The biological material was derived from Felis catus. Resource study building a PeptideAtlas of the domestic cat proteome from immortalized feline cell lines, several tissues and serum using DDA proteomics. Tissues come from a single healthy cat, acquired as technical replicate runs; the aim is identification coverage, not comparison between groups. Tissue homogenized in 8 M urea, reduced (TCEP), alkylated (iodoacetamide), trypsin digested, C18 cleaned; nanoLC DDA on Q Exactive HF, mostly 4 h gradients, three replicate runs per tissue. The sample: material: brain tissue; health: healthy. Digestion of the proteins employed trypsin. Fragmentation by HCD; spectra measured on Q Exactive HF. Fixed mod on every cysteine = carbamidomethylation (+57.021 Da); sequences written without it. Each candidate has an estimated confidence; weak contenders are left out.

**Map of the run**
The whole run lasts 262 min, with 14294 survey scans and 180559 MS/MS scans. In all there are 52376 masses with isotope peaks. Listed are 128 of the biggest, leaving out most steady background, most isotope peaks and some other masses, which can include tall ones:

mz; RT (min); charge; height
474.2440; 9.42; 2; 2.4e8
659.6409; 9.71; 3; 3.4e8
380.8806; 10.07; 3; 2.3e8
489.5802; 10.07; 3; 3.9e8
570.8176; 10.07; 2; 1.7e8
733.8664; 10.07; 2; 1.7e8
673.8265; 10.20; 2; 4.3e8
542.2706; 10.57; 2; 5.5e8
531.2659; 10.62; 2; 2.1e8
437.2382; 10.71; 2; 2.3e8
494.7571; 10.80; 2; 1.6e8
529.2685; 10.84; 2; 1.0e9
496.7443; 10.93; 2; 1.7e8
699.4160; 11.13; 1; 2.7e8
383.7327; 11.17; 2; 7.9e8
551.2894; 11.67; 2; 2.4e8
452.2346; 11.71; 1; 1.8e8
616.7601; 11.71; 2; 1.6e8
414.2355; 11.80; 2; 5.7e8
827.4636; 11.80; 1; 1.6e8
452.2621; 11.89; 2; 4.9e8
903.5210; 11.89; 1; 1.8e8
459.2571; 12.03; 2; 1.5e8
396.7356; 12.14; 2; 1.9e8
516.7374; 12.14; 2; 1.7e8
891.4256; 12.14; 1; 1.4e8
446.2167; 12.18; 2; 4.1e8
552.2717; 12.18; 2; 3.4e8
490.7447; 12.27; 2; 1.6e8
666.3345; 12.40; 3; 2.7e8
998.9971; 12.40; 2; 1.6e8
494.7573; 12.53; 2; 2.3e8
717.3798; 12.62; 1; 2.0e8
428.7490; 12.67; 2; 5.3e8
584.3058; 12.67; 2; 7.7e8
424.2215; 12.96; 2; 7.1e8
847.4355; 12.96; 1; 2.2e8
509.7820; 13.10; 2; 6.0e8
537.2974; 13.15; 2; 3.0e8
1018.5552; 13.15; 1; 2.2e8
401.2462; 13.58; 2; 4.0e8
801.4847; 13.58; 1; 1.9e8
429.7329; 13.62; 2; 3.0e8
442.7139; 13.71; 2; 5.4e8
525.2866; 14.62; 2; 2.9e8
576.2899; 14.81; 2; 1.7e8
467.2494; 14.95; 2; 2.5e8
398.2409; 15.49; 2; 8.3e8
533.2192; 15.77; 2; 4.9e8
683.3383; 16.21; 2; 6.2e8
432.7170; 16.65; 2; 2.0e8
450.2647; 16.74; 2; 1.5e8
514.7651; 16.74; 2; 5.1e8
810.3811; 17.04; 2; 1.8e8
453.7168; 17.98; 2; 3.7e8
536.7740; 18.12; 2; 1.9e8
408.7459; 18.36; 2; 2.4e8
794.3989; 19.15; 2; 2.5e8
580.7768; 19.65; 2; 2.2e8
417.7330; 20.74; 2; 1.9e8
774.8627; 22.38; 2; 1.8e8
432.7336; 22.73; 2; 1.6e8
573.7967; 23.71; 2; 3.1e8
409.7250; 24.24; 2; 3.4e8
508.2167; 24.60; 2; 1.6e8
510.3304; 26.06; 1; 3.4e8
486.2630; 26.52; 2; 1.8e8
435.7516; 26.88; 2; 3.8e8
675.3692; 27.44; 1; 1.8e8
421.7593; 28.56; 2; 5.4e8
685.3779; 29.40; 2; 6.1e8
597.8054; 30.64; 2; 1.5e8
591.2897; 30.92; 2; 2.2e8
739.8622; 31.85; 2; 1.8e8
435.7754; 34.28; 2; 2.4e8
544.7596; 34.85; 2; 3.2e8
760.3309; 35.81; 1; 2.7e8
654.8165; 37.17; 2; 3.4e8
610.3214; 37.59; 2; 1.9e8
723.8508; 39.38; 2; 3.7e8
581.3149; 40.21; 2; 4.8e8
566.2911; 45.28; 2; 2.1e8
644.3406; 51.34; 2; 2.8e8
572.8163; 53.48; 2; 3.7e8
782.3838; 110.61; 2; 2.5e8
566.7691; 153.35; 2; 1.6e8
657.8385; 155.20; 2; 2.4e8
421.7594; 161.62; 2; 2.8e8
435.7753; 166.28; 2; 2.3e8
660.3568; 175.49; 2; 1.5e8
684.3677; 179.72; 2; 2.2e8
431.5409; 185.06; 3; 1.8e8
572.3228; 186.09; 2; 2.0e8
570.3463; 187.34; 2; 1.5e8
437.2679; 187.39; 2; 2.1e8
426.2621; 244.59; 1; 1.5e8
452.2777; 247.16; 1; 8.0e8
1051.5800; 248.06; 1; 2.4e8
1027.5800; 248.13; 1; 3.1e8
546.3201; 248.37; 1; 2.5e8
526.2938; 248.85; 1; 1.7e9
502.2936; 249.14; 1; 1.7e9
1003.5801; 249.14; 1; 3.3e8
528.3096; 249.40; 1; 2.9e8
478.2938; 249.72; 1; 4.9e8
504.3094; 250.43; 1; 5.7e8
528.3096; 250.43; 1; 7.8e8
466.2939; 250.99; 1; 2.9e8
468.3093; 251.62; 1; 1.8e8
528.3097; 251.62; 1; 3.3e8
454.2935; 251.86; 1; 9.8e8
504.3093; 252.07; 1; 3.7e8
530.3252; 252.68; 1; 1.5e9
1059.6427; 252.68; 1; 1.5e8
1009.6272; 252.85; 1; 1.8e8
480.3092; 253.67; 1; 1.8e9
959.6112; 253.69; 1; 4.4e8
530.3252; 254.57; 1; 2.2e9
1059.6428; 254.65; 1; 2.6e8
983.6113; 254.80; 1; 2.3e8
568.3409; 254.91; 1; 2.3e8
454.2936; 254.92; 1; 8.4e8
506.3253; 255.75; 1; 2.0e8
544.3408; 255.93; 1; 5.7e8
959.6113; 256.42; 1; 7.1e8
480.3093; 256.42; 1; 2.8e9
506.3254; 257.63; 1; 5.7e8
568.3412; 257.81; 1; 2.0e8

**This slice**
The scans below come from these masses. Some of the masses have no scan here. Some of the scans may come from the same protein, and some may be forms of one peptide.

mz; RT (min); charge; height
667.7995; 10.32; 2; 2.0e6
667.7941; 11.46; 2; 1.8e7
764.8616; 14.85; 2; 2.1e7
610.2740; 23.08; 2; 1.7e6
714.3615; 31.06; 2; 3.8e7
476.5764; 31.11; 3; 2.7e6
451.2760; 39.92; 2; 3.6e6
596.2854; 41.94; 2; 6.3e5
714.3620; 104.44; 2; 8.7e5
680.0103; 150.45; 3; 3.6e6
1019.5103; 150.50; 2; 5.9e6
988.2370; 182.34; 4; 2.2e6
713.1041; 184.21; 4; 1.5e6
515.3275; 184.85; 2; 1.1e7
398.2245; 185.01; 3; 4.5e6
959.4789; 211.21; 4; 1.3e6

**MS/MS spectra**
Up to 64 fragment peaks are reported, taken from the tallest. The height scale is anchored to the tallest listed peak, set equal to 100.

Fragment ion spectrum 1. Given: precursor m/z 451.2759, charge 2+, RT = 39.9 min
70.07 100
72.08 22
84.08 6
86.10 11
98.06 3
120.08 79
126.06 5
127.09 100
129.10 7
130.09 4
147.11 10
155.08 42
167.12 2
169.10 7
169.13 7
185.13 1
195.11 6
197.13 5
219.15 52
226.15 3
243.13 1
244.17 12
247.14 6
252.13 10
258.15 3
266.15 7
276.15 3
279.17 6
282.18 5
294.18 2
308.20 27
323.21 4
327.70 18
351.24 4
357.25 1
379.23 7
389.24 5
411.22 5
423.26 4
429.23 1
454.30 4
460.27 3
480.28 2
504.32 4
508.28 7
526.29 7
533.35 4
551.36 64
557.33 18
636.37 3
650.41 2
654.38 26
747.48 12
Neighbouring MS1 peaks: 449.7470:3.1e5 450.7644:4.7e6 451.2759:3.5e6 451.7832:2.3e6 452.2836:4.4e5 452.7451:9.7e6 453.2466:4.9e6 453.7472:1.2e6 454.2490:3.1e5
Interpretation: GPPVPPLPK (very strong)
Fragment ions:
a2+: 127.09
imm. P: 70.07
y5+: 551.36
b2+: 155.08
int. PPL: 308.20
imm. V: 72.08
y2+: 244.17
y7+: 747.48
imm. L/I: 86.10
b3+: 252.13
y1+: 147.11
y1-H2O+: 129.10
int. PV-CO: 169.13
imm. K-NH3: 84.08
int. PP: 195.11
int. PV: 197.13
y1-NH3+: 130.09
int. PVPPL: 504.32
y4+: 454.30
y2-H2O+: 226.15
int. PP-CO: 167.12
int. PPV: 294.18
y3+: 357.25

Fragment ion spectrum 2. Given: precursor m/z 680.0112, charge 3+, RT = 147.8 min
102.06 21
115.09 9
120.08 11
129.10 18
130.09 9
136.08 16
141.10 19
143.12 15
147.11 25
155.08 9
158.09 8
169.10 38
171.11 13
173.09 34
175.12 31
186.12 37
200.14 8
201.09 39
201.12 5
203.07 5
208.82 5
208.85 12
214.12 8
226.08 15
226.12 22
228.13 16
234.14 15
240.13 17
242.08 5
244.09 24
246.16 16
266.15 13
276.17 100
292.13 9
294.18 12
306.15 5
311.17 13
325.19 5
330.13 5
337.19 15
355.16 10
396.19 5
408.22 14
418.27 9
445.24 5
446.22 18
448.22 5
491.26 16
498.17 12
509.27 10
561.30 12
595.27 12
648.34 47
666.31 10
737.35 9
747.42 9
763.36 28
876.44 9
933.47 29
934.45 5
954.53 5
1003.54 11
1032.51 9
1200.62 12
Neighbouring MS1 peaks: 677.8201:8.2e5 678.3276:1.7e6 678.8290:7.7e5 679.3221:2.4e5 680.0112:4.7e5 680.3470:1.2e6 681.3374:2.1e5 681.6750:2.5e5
Interpretation: AEEPPAAATPAVGLDSGLDTR (very strong)
Fragment ions:
y2+: 276.17
y6+: 648.34
b2+: 201.09
a2+: 173.09
y1+: 175.12
y9+: 933.47
y7+: 763.36
imm. E: 102.06
int. PAA: 240.13
int. AVG: 228.13
int. PPAA: 337.19
int. PPAAA: 408.22
int. PPA: 266.15
int. PAAA: 311.17
y12+: 1200.62
y5+: 561.30
b6+: 595.27
int. PPAAAT: 509.27
b7+: 666.31
b8+: 737.35
y8+: 876.44
int. AAA: 214.12
y1-NH3+: 158.09
b3+: 330.13
int. PAVG: 325.19

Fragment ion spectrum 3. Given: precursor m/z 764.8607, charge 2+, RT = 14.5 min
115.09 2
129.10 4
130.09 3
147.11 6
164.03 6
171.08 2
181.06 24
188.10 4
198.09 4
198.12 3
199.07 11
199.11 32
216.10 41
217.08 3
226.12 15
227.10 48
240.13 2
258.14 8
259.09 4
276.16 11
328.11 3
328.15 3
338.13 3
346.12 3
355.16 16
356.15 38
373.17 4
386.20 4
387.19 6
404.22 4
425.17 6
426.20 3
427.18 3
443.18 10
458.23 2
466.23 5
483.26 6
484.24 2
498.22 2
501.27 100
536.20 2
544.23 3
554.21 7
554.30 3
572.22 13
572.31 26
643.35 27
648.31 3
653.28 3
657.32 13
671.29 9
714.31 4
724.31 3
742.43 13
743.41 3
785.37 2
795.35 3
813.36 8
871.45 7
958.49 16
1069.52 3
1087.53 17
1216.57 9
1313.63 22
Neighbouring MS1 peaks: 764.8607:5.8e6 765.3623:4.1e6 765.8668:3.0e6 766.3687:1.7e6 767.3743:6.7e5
Interpretation: SQPEESEVAAPQEK (very strong)
Fragment ions:
y4+: 501.27
int. PE: 227.10
b2+: 216.10
int. PEE: 356.15
int. PE-CO: 199.11
y6+: 643.35
y5+: 572.31
y12+: 1313.63
y10+: 1087.53
y9+: 958.49
int. QPE: 355.16
int. QP: 226.12
int. PEESE: 572.22
y12++: 657.32
y2+: 276.16
b2-NH3+: 199.07
int. PEES: 443.18
y11+: 1216.57
int. PEESEV: 671.29
y2-H2O+: 258.14
b5-NH3+: 554.21
y8+: 871.45
y3-NH3+: 387.19
y4-H2O+: 483.26
b4-NH3+: 425.17
y1+: 147.11
int. EE: 259.09
a2+: 188.10
b2-H2O+: 198.09
y3+: 404.22
y1-H2O+: 129.10
y3-H2O+: 386.20
int. EES-H2O: 328.11
int. EES: 346.12
y10-H2O+: 1069.52
y12-H2O++: 648.31
y5-H2O+: 554.30
int. PEE-H2O: 338.13
int. ES: 217.08
y1-NH3+: 130.09
int. QP-CO: 198.12
int. APQE: 426.20
int. AAP: 240.13
y4-NH3+: 484.24

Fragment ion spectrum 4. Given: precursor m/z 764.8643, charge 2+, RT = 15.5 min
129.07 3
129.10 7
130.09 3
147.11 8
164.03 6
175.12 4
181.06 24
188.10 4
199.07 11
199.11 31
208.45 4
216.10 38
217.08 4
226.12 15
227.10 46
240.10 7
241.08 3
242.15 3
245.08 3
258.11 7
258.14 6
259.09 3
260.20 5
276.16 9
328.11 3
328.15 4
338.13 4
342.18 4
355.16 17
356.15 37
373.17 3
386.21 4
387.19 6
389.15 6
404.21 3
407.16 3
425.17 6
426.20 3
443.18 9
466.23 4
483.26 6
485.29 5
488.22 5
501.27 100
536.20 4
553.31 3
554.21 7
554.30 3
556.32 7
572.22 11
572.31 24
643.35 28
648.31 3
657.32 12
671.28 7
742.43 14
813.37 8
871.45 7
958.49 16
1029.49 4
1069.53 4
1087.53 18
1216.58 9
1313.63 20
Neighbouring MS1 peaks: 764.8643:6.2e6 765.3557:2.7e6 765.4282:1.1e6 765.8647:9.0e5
Same precursor as scan 3. Recurring here: that scan's y5+, y6+, y8+, y9+, y10+, y11+, y12+ and y12++.
Interpretation: SQPEESEVAAPQEK (very strong)
Fragment ions:
y4+: 501.27
int. PE: 227.10
b2+: 216.10
int. PEE: 356.15
int. PE-CO: 199.11
y6+: 643.35
y5+: 572.31
y12+: 1313.63
y10+: 1087.53
int. QPE: 355.16
y9+: 958.49
int. QP: 226.12
y12++: 657.32
int. PEESE: 572.22
b2-NH3+: 199.07
int. PEES: 443.18
y11+: 1216.58
y2+: 276.16
y1+: 147.11
y8+: 871.45
int. QE-H2O: 240.10
b5-NH3+: 554.21
y1-H2O+: 129.10
int. QE: 258.11
b4-NH3+: 425.17
y4-H2O+: 483.26
y3-NH3+: 387.19
int. ES: 217.08
a2+: 188.10
y3-H2O+: 386.21
int. PEE-H2O: 338.13
int. VAA: 242.15
int. EE: 259.09
y3+: 404.21
y5-H2O+: 554.30
int. EE-H2O: 241.08
y1-NH3+: 130.09
y12-H2O++: 648.31
int. APQE: 426.20

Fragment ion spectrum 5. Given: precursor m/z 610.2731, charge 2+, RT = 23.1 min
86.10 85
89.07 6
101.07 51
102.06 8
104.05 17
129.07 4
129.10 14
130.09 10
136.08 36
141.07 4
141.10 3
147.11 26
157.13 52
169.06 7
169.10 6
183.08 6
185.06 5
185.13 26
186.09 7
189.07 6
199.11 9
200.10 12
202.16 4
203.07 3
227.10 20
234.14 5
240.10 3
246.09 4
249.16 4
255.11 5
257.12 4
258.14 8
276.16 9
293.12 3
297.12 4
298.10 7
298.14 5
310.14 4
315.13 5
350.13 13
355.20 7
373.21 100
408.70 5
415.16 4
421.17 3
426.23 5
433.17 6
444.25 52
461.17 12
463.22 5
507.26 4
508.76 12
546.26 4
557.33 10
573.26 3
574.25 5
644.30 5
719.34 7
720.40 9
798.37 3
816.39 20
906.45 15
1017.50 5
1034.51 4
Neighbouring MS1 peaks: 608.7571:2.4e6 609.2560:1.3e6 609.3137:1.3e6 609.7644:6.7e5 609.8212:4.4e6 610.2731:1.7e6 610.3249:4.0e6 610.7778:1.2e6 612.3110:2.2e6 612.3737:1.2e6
Interpretation: MGGSAPPDSSWK (strong)
Fragment ions:
y1+: 147.11
y7+: 816.39
imm. M: 104.05
y1-H2O+: 129.10
y1-NH3+: 130.09
y6+: 719.34
b2+: 189.07
y7++: 408.70
y4+: 507.26
b3+: 246.09
y7-H2O+: 798.37

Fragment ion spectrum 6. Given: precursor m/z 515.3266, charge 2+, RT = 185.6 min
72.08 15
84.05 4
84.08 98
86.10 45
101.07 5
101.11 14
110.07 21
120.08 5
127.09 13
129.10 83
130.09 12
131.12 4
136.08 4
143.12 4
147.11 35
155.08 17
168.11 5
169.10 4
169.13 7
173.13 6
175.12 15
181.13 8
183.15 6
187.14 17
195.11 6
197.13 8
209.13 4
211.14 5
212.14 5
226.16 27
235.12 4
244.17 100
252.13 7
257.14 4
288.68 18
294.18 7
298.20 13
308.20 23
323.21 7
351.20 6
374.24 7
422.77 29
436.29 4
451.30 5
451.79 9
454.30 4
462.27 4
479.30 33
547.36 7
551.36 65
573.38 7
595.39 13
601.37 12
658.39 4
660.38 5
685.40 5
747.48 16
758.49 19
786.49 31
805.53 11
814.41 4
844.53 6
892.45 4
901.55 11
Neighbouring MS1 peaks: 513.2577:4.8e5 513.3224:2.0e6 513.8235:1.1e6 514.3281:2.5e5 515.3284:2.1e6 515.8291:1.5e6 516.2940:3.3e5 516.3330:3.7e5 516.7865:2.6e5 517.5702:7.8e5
Relative to scan 1, the neutral mass is about 128.10 Da heavier. Shared peaks include scan 1's y1+, y2+, y4+, y5+ and y7+.
Interpretation: KGPPVPPLPK (very strong)
Fragment ions:
y2+: 244.17
imm. K-NH3: 84.08
y1-H2O+: 129.10
y5+: 551.36
imm. L/I: 86.10
y1+: 147.11
b5+: 479.30
b8+: 786.49
y8++: 422.77
y2-H2O+: 226.16
int. PPL: 308.20
a8+: 758.49
b6++: 288.68
int. GP: 155.08
y7+: 747.48
imm. V: 72.08
a1+: 101.11
int. GP-CO: 127.09
y1-NH3+: 130.09
int. PPVPPL: 601.37
y9+: 901.55
int. PV: 197.13
int. PPV: 294.18
int. GPP: 252.13
int. PV-CO: 169.13
y7++: 374.24
y8+: 844.53
int. PL-CO: 183.15
int. PP: 195.11
int. GPPV: 351.20
a5+: 451.30
b2-H2O+: 168.11
int. PL: 211.14
y4+: 454.30
b5-NH3+: 462.27
y4-H2O+: 436.29
b2-NH3+: 169.10

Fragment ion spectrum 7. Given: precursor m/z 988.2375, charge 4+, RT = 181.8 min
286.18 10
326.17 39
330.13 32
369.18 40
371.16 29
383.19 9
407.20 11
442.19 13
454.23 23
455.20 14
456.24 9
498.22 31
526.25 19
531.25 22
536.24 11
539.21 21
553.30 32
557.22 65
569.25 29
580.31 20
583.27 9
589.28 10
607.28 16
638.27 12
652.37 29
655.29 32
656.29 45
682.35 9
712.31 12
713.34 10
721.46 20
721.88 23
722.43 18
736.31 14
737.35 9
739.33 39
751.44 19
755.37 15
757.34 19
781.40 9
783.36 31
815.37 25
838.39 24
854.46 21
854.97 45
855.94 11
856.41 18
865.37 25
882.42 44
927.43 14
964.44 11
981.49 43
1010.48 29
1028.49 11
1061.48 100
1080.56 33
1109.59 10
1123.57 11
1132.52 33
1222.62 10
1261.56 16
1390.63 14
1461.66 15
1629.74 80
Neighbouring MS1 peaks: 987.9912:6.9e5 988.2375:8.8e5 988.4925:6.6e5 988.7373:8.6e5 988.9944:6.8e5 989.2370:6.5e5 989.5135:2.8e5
Interpretation: AEEPVEGAVVVPGTDADVTVATLVPAAEEAPVEEAEMEK at M+1 (very strong)
Fragment ions:
y9+: 1061.48
y15+: 1629.74
int. PGTDAD: 557.22
b6+ 13C: 656.29
b9+: 882.42
b10+: 981.49
int. PAAE: 369.18
int. EPV: 326.17
b11+: 1080.56
y10+: 1132.52
int. PVEGAV: 553.30
b6+: 655.29
b3+: 330.13
b8+: 783.36
int. PAAEE: 498.22
int. PGTD: 371.16
int. PAAEEA: 569.25
y7+: 865.37
y15++: 815.37
int. PVEGA: 454.23
y9++: 531.25
b5+: 526.25
y11+: 1261.56
y5+: 607.28
y13+: 1461.66
y12+: 1390.63
y6+: 736.31
int. PGTDA: 442.19
b7+: 712.31
y4+: 536.24
y8+: 964.44
y3+: 407.20
y5-H2O+: 589.28
int. ATL: 286.18
int. PVEG: 383.19

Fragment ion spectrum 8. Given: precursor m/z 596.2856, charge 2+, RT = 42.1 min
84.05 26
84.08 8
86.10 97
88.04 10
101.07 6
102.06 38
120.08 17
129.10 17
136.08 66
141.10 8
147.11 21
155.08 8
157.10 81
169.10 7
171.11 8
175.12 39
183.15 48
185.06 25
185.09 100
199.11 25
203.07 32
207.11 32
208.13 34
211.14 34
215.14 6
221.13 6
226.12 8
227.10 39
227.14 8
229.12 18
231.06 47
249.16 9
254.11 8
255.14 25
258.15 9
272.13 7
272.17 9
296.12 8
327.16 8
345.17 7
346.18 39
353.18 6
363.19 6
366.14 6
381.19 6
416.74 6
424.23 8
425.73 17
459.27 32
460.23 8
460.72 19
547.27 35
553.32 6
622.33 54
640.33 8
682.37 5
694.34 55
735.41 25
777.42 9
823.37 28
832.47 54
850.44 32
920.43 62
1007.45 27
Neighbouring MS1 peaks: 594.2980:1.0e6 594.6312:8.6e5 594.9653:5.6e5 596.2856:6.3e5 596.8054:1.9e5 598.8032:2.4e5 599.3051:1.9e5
Interpretation: SPSPEFSGMPR (very strong)
Fragment ions:
b2+: 185.09
a2+: 157.10
y8+: 920.43
y6+: 694.34
y1+: 175.12
imm. E: 102.06
y5+: 547.27
y7+: 823.37
y9+: 1007.45
imm. E-H2O: 84.05
y2-NH3+: 255.14
y8++: 460.72
imm. F: 120.08
y2+: 272.17
b3-H2O+: 254.11
y4+: 460.23
b3+: 272.13

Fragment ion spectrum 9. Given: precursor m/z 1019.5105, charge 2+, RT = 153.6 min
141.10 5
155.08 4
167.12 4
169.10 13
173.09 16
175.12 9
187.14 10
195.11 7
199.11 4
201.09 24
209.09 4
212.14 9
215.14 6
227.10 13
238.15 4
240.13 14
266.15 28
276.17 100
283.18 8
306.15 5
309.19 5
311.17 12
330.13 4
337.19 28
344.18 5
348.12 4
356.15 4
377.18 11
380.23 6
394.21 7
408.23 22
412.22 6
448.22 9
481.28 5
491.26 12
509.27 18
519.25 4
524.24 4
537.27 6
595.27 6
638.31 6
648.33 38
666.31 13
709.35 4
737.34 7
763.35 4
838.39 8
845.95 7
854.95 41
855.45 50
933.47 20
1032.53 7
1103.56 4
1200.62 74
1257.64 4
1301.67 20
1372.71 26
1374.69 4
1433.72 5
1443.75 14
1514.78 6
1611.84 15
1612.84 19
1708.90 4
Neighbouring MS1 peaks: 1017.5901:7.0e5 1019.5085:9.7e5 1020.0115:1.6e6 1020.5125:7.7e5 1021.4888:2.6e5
The same neutral mass as scan 2, in a different charge state, but 6 min later. Shared peaks include that scan's b7+, b8+, y1+, y2+, y6+, y7+, y9+ and y12+.
Interpretation: AEEPPAAATPAVGLDSGLDTR (very strong)
Fragment ions:
y2+: 276.17
y12+: 1200.62
y18++ 13C: 855.45
y18++: 854.95
y6+: 648.33
int. PPAA: 337.19
int. PPA: 266.15
y14+: 1372.71
b2+: 201.09
int. PPAAA: 408.23
y13+: 1301.67
y9+: 933.47
y17+ 13C: 1612.84
int. PPAAAT: 509.27
a2+: 173.09
y17+: 1611.84
y15+: 1443.75
int. PAA: 240.13
b7+: 666.31
int. EP: 227.10
int. PA: 169.10
int. PAAA: 311.17
y1+: 175.12
b9+: 838.39
int. PP: 195.11
y18-H2O++: 845.95
b8+: 737.34
y10+: 1032.53
y16+: 1514.78
a7+: 638.31
int. PAAAT: 412.22
b6+: 595.27
int. PA-CO: 141.10
int. TP: 199.11
a8+: 709.35
int. EP-H2O: 209.09
b5+: 524.24
y18+: 1708.90
b3+: 330.13
int. PP-CO: 167.12
y11+: 1103.56
int. EEP: 356.15
y7+: 763.35

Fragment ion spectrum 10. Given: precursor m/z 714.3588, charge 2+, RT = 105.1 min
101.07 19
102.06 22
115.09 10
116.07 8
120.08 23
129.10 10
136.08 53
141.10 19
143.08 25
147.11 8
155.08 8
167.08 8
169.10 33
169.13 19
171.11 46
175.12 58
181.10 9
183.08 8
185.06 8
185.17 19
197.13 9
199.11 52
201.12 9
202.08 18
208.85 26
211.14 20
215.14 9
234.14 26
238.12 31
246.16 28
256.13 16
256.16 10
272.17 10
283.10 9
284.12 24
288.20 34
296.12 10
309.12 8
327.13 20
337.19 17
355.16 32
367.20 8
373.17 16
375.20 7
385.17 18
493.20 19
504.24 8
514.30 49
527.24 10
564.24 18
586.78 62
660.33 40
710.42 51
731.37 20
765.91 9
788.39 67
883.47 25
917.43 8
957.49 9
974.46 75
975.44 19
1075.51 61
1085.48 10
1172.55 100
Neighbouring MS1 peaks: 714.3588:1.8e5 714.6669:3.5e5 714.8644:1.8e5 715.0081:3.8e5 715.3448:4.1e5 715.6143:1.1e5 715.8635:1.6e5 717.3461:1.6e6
Interpretation: AALPTGEGAGVEEAR (very strong)
Fragment ions:
y12+: 1172.55
y10+: 974.46
y8+: 788.39
y12++: 586.78
y11+: 1075.51
y1+: 175.12
y6+: 660.33
int. PTG-H2O: 238.12
y2+: 246.16
b2+: 143.08
imm. E: 102.06
y7+: 731.37
int. PTGE: 385.17
int. PTG: 256.13
a2+: 115.09
b3+: 256.16
y9+: 917.43
y4+: 504.24
y3+: 375.20

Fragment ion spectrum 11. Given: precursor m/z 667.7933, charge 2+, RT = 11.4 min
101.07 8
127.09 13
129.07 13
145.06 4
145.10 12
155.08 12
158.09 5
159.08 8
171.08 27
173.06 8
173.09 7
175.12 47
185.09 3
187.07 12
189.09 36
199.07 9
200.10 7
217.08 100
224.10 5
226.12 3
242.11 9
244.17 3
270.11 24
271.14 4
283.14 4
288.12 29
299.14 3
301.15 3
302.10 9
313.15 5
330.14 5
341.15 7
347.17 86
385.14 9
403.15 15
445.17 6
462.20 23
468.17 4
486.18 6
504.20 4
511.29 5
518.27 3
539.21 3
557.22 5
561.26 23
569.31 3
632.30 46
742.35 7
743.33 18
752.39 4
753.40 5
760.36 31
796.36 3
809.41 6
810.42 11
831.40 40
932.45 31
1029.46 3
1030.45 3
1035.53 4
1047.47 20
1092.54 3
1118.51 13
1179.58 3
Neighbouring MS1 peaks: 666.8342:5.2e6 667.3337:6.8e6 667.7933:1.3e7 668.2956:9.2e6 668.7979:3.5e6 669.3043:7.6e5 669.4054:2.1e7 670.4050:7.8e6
Interpretation: TDADTAQAVDGDR (very strong)
Fragment ions:
b2+: 217.08
y3+: 347.17
y1+: 175.12
y6+: 632.30
y8+: 831.40
a2+: 189.09
y7+: 760.36
y9+: 932.45
b3+: 288.12
b3-H2O+: 270.11
y4+: 462.20
y5+: 561.26
y10+: 1047.47
y7-NH3+: 743.33
b4+: 403.15
y11+: 1118.51
int. DA: 187.07
int. TA-H2O: 155.08
int. TA-CO: 145.10
b2-H2O+: 199.07
b4-H2O+: 385.14
int. DAD: 302.10
imm. Q: 101.07
int. DA-CO: 159.08
int. DG: 173.06
y7-H2O+: 742.35
int. AQ: 200.10
int. TA: 173.09
b5-H2O+: 486.18
y4-NH3+: 445.17
b6-H2O+: 557.22
y1-NH3+: 158.09
y3-NH3+: 330.14
b5+: 504.20
int. AQA: 271.14
int. DG-CO: 145.06
int. TAQ-H2O: 283.14
int. TAQ: 301.15
y10-H2O+: 1029.46
y10-NH3+: 1030.45

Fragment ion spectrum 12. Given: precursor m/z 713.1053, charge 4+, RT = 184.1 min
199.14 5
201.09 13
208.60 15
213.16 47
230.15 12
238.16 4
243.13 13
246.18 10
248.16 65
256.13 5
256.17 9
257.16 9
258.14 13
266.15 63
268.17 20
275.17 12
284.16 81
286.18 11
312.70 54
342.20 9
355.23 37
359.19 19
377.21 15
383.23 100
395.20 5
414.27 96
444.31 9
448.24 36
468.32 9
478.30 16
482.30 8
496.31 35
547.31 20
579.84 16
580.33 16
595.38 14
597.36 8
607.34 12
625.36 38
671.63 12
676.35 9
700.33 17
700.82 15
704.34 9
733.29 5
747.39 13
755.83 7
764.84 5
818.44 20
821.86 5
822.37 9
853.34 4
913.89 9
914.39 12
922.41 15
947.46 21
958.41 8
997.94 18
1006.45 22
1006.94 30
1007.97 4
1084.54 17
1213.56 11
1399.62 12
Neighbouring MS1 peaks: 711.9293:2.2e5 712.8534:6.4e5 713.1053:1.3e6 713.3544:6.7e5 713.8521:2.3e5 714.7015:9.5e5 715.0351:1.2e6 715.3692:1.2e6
Interpretation: VIPSVVIEPASNNEGEEHEAAEVAETK at M+1 (strong); VIPSVVIEPASN[Deamidated]NEGEEHEAAEVAETK (very weak)
Fragment ions, assuming the first:
int. PSVV: 383.23
int. PSV: 284.16
y2+: 248.16
int. PSV-H2O: 266.15
b2+: 213.16
int. PSVVIE: 625.36
y4+: 448.24
b5+: 496.31
y19++ 13C: 1006.94
y19++: 1006.45
y9+: 947.46
int. SVV-H2O: 268.17
y8+: 818.44
y5+: 547.31
y3-H2O+: 359.19
y19-NH3++: 997.94
y13++: 700.33
y10+: 1084.54
b5-H2O+: 478.30
y3+: 377.21
y17++: 922.41
b6+: 595.38
y7+: 747.39
y17-NH3++ 13C: 914.39
y2-H2O+: 230.15
y13+: 1399.62
int. SVV: 286.18
y11+: 1213.56
y15++ 13C: 822.37
a5+: 468.32
y6+: 676.35
y17-NH3++: 913.89
int. VIE: 342.20
y14-H2O++: 755.83
y15++: 821.86
int. PAS: 256.13
y14++: 764.84

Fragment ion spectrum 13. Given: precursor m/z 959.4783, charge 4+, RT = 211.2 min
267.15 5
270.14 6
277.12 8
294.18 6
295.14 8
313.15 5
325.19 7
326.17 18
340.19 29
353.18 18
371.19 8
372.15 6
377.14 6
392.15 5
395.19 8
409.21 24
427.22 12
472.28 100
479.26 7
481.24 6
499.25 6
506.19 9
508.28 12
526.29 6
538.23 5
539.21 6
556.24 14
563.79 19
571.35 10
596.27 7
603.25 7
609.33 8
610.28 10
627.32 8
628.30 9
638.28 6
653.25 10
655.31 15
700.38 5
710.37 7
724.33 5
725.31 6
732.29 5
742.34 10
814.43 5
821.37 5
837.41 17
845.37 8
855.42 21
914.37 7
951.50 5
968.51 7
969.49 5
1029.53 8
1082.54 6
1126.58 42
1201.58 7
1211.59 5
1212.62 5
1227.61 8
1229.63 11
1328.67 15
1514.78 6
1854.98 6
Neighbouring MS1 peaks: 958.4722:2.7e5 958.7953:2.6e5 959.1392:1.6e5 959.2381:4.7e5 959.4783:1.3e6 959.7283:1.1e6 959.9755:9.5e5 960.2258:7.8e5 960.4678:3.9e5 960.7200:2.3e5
Interpretation: ELQQENIINFFEDNFVPEISVTTPSQNEVPEVK at M+1 (moderate); ELQQENIINFFEDN[Deamidated]FVPEISVTTPSQNEVPEVK (very weak)
Fragment ions, assuming the first:
y4+: 472.28
y10+: 1126.58
int. PEI: 340.19
b7+: 855.42
y10++: 563.79
b3-H2O+: 353.18
int. VPE: 326.17
b7-H2O+: 837.41
int. PSQNEV: 655.31
y12+: 1328.67
int. PSQNE: 556.24
int. PEIS: 427.22
b10+: 1229.63
y5+: 571.35
b6+: 742.34
b5-H2O+: 610.28
b5+: 628.30
int. FEDN: 506.19
y9+: 1029.53
y11+: 1227.61
int. FF: 295.14
b3+: 371.19
int. FE: 277.12
b8+: 968.51
int. DNF: 377.14
b9+: 1082.54
b4-H2O+: 481.24
int. QEN: 372.15
y14+: 1514.78
int. FFED: 539.21
b6-NH3+: 725.31
int. PEISV: 526.29
b4+: 499.25
y7+: 814.43
b6-H2O+: 724.33
int. FF-CO: 267.15
y6+: 700.38
int. PSQ: 313.15
int. FED: 392.15
b10-H2O+: 1211.59

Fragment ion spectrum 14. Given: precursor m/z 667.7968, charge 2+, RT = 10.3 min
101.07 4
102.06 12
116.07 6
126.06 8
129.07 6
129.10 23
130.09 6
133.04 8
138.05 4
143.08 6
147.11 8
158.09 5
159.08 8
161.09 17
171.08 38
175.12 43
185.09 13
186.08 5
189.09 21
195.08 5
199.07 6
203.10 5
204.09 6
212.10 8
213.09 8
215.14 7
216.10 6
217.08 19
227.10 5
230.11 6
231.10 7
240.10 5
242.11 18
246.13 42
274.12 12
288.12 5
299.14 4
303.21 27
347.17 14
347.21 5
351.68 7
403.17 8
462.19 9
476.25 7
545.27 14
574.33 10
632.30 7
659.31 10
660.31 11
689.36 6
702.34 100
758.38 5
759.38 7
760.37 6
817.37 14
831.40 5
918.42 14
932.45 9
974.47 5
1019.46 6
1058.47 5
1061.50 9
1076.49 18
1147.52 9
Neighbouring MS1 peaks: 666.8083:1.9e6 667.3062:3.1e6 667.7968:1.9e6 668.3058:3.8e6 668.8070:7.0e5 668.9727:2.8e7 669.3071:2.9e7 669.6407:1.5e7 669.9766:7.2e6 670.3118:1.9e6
Same precursor as scan 11. Shared peaks include scan 11's b3+, y1+, y3+, y4+, y6+, y7+, y8+ and y9+.
Interpretation: TDADTAQAVDGDR (very strong)
Fragment ions:
y1+: 175.12
a2+: 189.09
b2+: 217.08
y3+: 347.17
y4+: 462.19
y9+: 932.45
y6+: 632.30
b2-H2O+: 199.07
y7+: 760.37
y8+: 831.40
y1-NH3+: 158.09
b3+: 288.12
imm. Q: 101.07
Likely co-fragmented peptide: TSAGTTDPEEATR (2+), giving y3+ 347.21, y4+ 476.25, y6+ 702.34, y7+ 817.37, y8+ 918.42, y9+ 1019.46, y10+ 1076.49, y11+ 1147.52

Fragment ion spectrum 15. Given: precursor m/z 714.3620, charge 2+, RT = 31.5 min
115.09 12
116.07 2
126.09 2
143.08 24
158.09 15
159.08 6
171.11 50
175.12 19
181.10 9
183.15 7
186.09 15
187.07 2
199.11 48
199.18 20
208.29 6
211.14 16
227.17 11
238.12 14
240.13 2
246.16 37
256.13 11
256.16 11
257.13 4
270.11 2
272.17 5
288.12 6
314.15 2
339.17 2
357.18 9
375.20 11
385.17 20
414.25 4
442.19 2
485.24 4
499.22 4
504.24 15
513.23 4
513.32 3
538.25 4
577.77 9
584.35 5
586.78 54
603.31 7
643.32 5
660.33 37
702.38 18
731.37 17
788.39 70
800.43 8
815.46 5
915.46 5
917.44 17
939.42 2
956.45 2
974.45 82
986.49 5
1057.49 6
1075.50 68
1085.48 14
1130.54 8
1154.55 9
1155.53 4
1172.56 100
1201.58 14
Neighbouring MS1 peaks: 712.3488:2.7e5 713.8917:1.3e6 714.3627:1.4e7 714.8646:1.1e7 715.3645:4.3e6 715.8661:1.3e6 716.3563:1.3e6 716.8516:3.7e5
Same precursor as scan 10, but 74 min earlier. The peaks in common include scan 10's y6+, y7+, y8+, y9+, y10+, y11+, y12+ and y12++.
Interpretation: AALPTGEGAGVEEAR (very strong)
Fragment ions:
y12+: 1172.56
y10+: 974.45
y8+: 788.39
y11+: 1075.50
y12++: 586.78
int. PT-CO: 171.11
int. PT: 199.11
y6+: 660.33
y2+: 246.16
b2+: 143.08
int. PTGE: 385.17
y1+: 175.12
y9+: 917.44
y7+: 731.37
int. LP: 211.14
y4+: 504.24
int. GAG: 186.09
y1-NH3+: 158.09
a2+: 115.09
y3+: 375.20
int. PT-H2O: 181.10
int. AGVE: 357.18
y12-H2O++: 577.77
y12-H2O+: 1154.55
y5+: 603.31
int. LP-CO: 183.15
y11-H2O+: 1057.49
int. TGE: 288.12
int. TG: 159.08
y13++: 643.32
y11++: 538.25
y12-NH3+: 1155.53
int. PTGEGA: 513.23
y10-H2O+: 956.45
int. PTGEG: 442.19
int. GE: 187.07
int. TGE-H2O: 270.11

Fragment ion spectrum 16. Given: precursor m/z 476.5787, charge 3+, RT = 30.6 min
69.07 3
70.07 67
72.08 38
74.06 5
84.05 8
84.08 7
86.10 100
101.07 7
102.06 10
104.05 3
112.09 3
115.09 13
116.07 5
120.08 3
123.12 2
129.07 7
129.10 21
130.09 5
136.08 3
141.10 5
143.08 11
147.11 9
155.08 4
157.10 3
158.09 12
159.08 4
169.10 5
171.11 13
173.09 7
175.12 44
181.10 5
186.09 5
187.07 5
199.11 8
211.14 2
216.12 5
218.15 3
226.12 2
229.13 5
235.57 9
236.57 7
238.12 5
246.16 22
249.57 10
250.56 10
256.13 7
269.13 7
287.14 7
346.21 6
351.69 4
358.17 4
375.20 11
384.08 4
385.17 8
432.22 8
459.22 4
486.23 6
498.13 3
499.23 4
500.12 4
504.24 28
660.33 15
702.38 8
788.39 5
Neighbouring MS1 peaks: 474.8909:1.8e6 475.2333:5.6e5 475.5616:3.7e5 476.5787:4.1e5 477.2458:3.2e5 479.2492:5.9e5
The same neutral mass as scan 15, in a different charge state. Recurring here: scan 15's b2+, y1+, y2+, y3+, y4+, y6+ and y8+.
Interpretation: AALPTGEGAGVEEAR (very strong)
Fragment ions:
imm. L/I: 86.10
imm. P: 70.07
y1+: 175.12
imm. V: 72.08
y4+: 504.24
y2+: 246.16
int. GV-CO: 129.10
y6+: 660.33
a2+: 115.09
int. PT-CO: 171.11
y1-NH3+: 158.09
b2+: 143.08
y3+: 375.20
imm. E: 102.06
imm. E-H2O: 84.05
int. PTGE: 385.17
int. PT: 199.11
int. GA: 129.07
int. GA-CO: 101.07
int. PTG: 256.13
y4-H2O+: 486.23
imm. T: 74.06
int. PTG-H2O: 238.12
int. GE: 187.07
int. GAG: 186.09
y2-NH3+: 229.13
y8+: 788.39
int. PT-H2O: 181.10
y3-NH3+: 358.17
int. TG: 159.08
y9++: 459.22
int. GV: 157.10
imm. R-NH3: 112.09
int. LP: 211.14

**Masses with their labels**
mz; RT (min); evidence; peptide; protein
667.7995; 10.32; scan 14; TDADTAQAVDGDR; AMPH
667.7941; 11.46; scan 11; TDADTAQAVDGDR; AMPH
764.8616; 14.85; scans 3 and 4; SQPEESEVAAPQEK; AMPH
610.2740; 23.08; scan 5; MGGSAPPDSSWK; FOLH1
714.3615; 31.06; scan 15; AALPTGEGAGVEEAR; AMPH
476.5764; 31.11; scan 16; AALPTGEGAGVEEAR; AMPH
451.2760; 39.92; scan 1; GPPVPPLPK; AMPH
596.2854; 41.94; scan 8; SPSPEFSGMPR; FOLH1
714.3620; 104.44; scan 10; AALPTGEGAGVEEAR; AMPH
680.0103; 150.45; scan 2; AEEPPAAATPAVGLDSGLDTR; AMPH
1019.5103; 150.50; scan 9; AEEPPAAATPAVGLDSGLDTR; AMPH
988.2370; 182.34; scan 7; AEEPVEGAVVVPGTDADVTVATLVPAAEEAPVEEAEMEK at M+1; AMPH
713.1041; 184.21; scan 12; VIPSVVIEPASNNEGEEHEAAEVAETK at M+1; AMPH
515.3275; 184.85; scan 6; KGPPVPPLPK; AMPH
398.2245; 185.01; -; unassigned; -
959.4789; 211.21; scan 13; ELQQENIINFFEDNFVPEISVTTPSQNEVPEVK at M+1 (uncertain); AMPH

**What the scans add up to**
- Scans 1, 2, 3, 4, 6, 7, 9, 10, 11, 12, 13, 14, 15 and 16: 9 peptides of Amphiphysin (AMPH, A0ABI7X3D8). These scans cover residues 299-308, 314-346 and 1013-1141 of its 1258 residues.
- Scans 5 and 8: 2 peptides of Folate hydrolase 1 (FOLH1, A0ABI7Y0K5). These scans cover residues 310-321 and 502-512 of its 751 residues.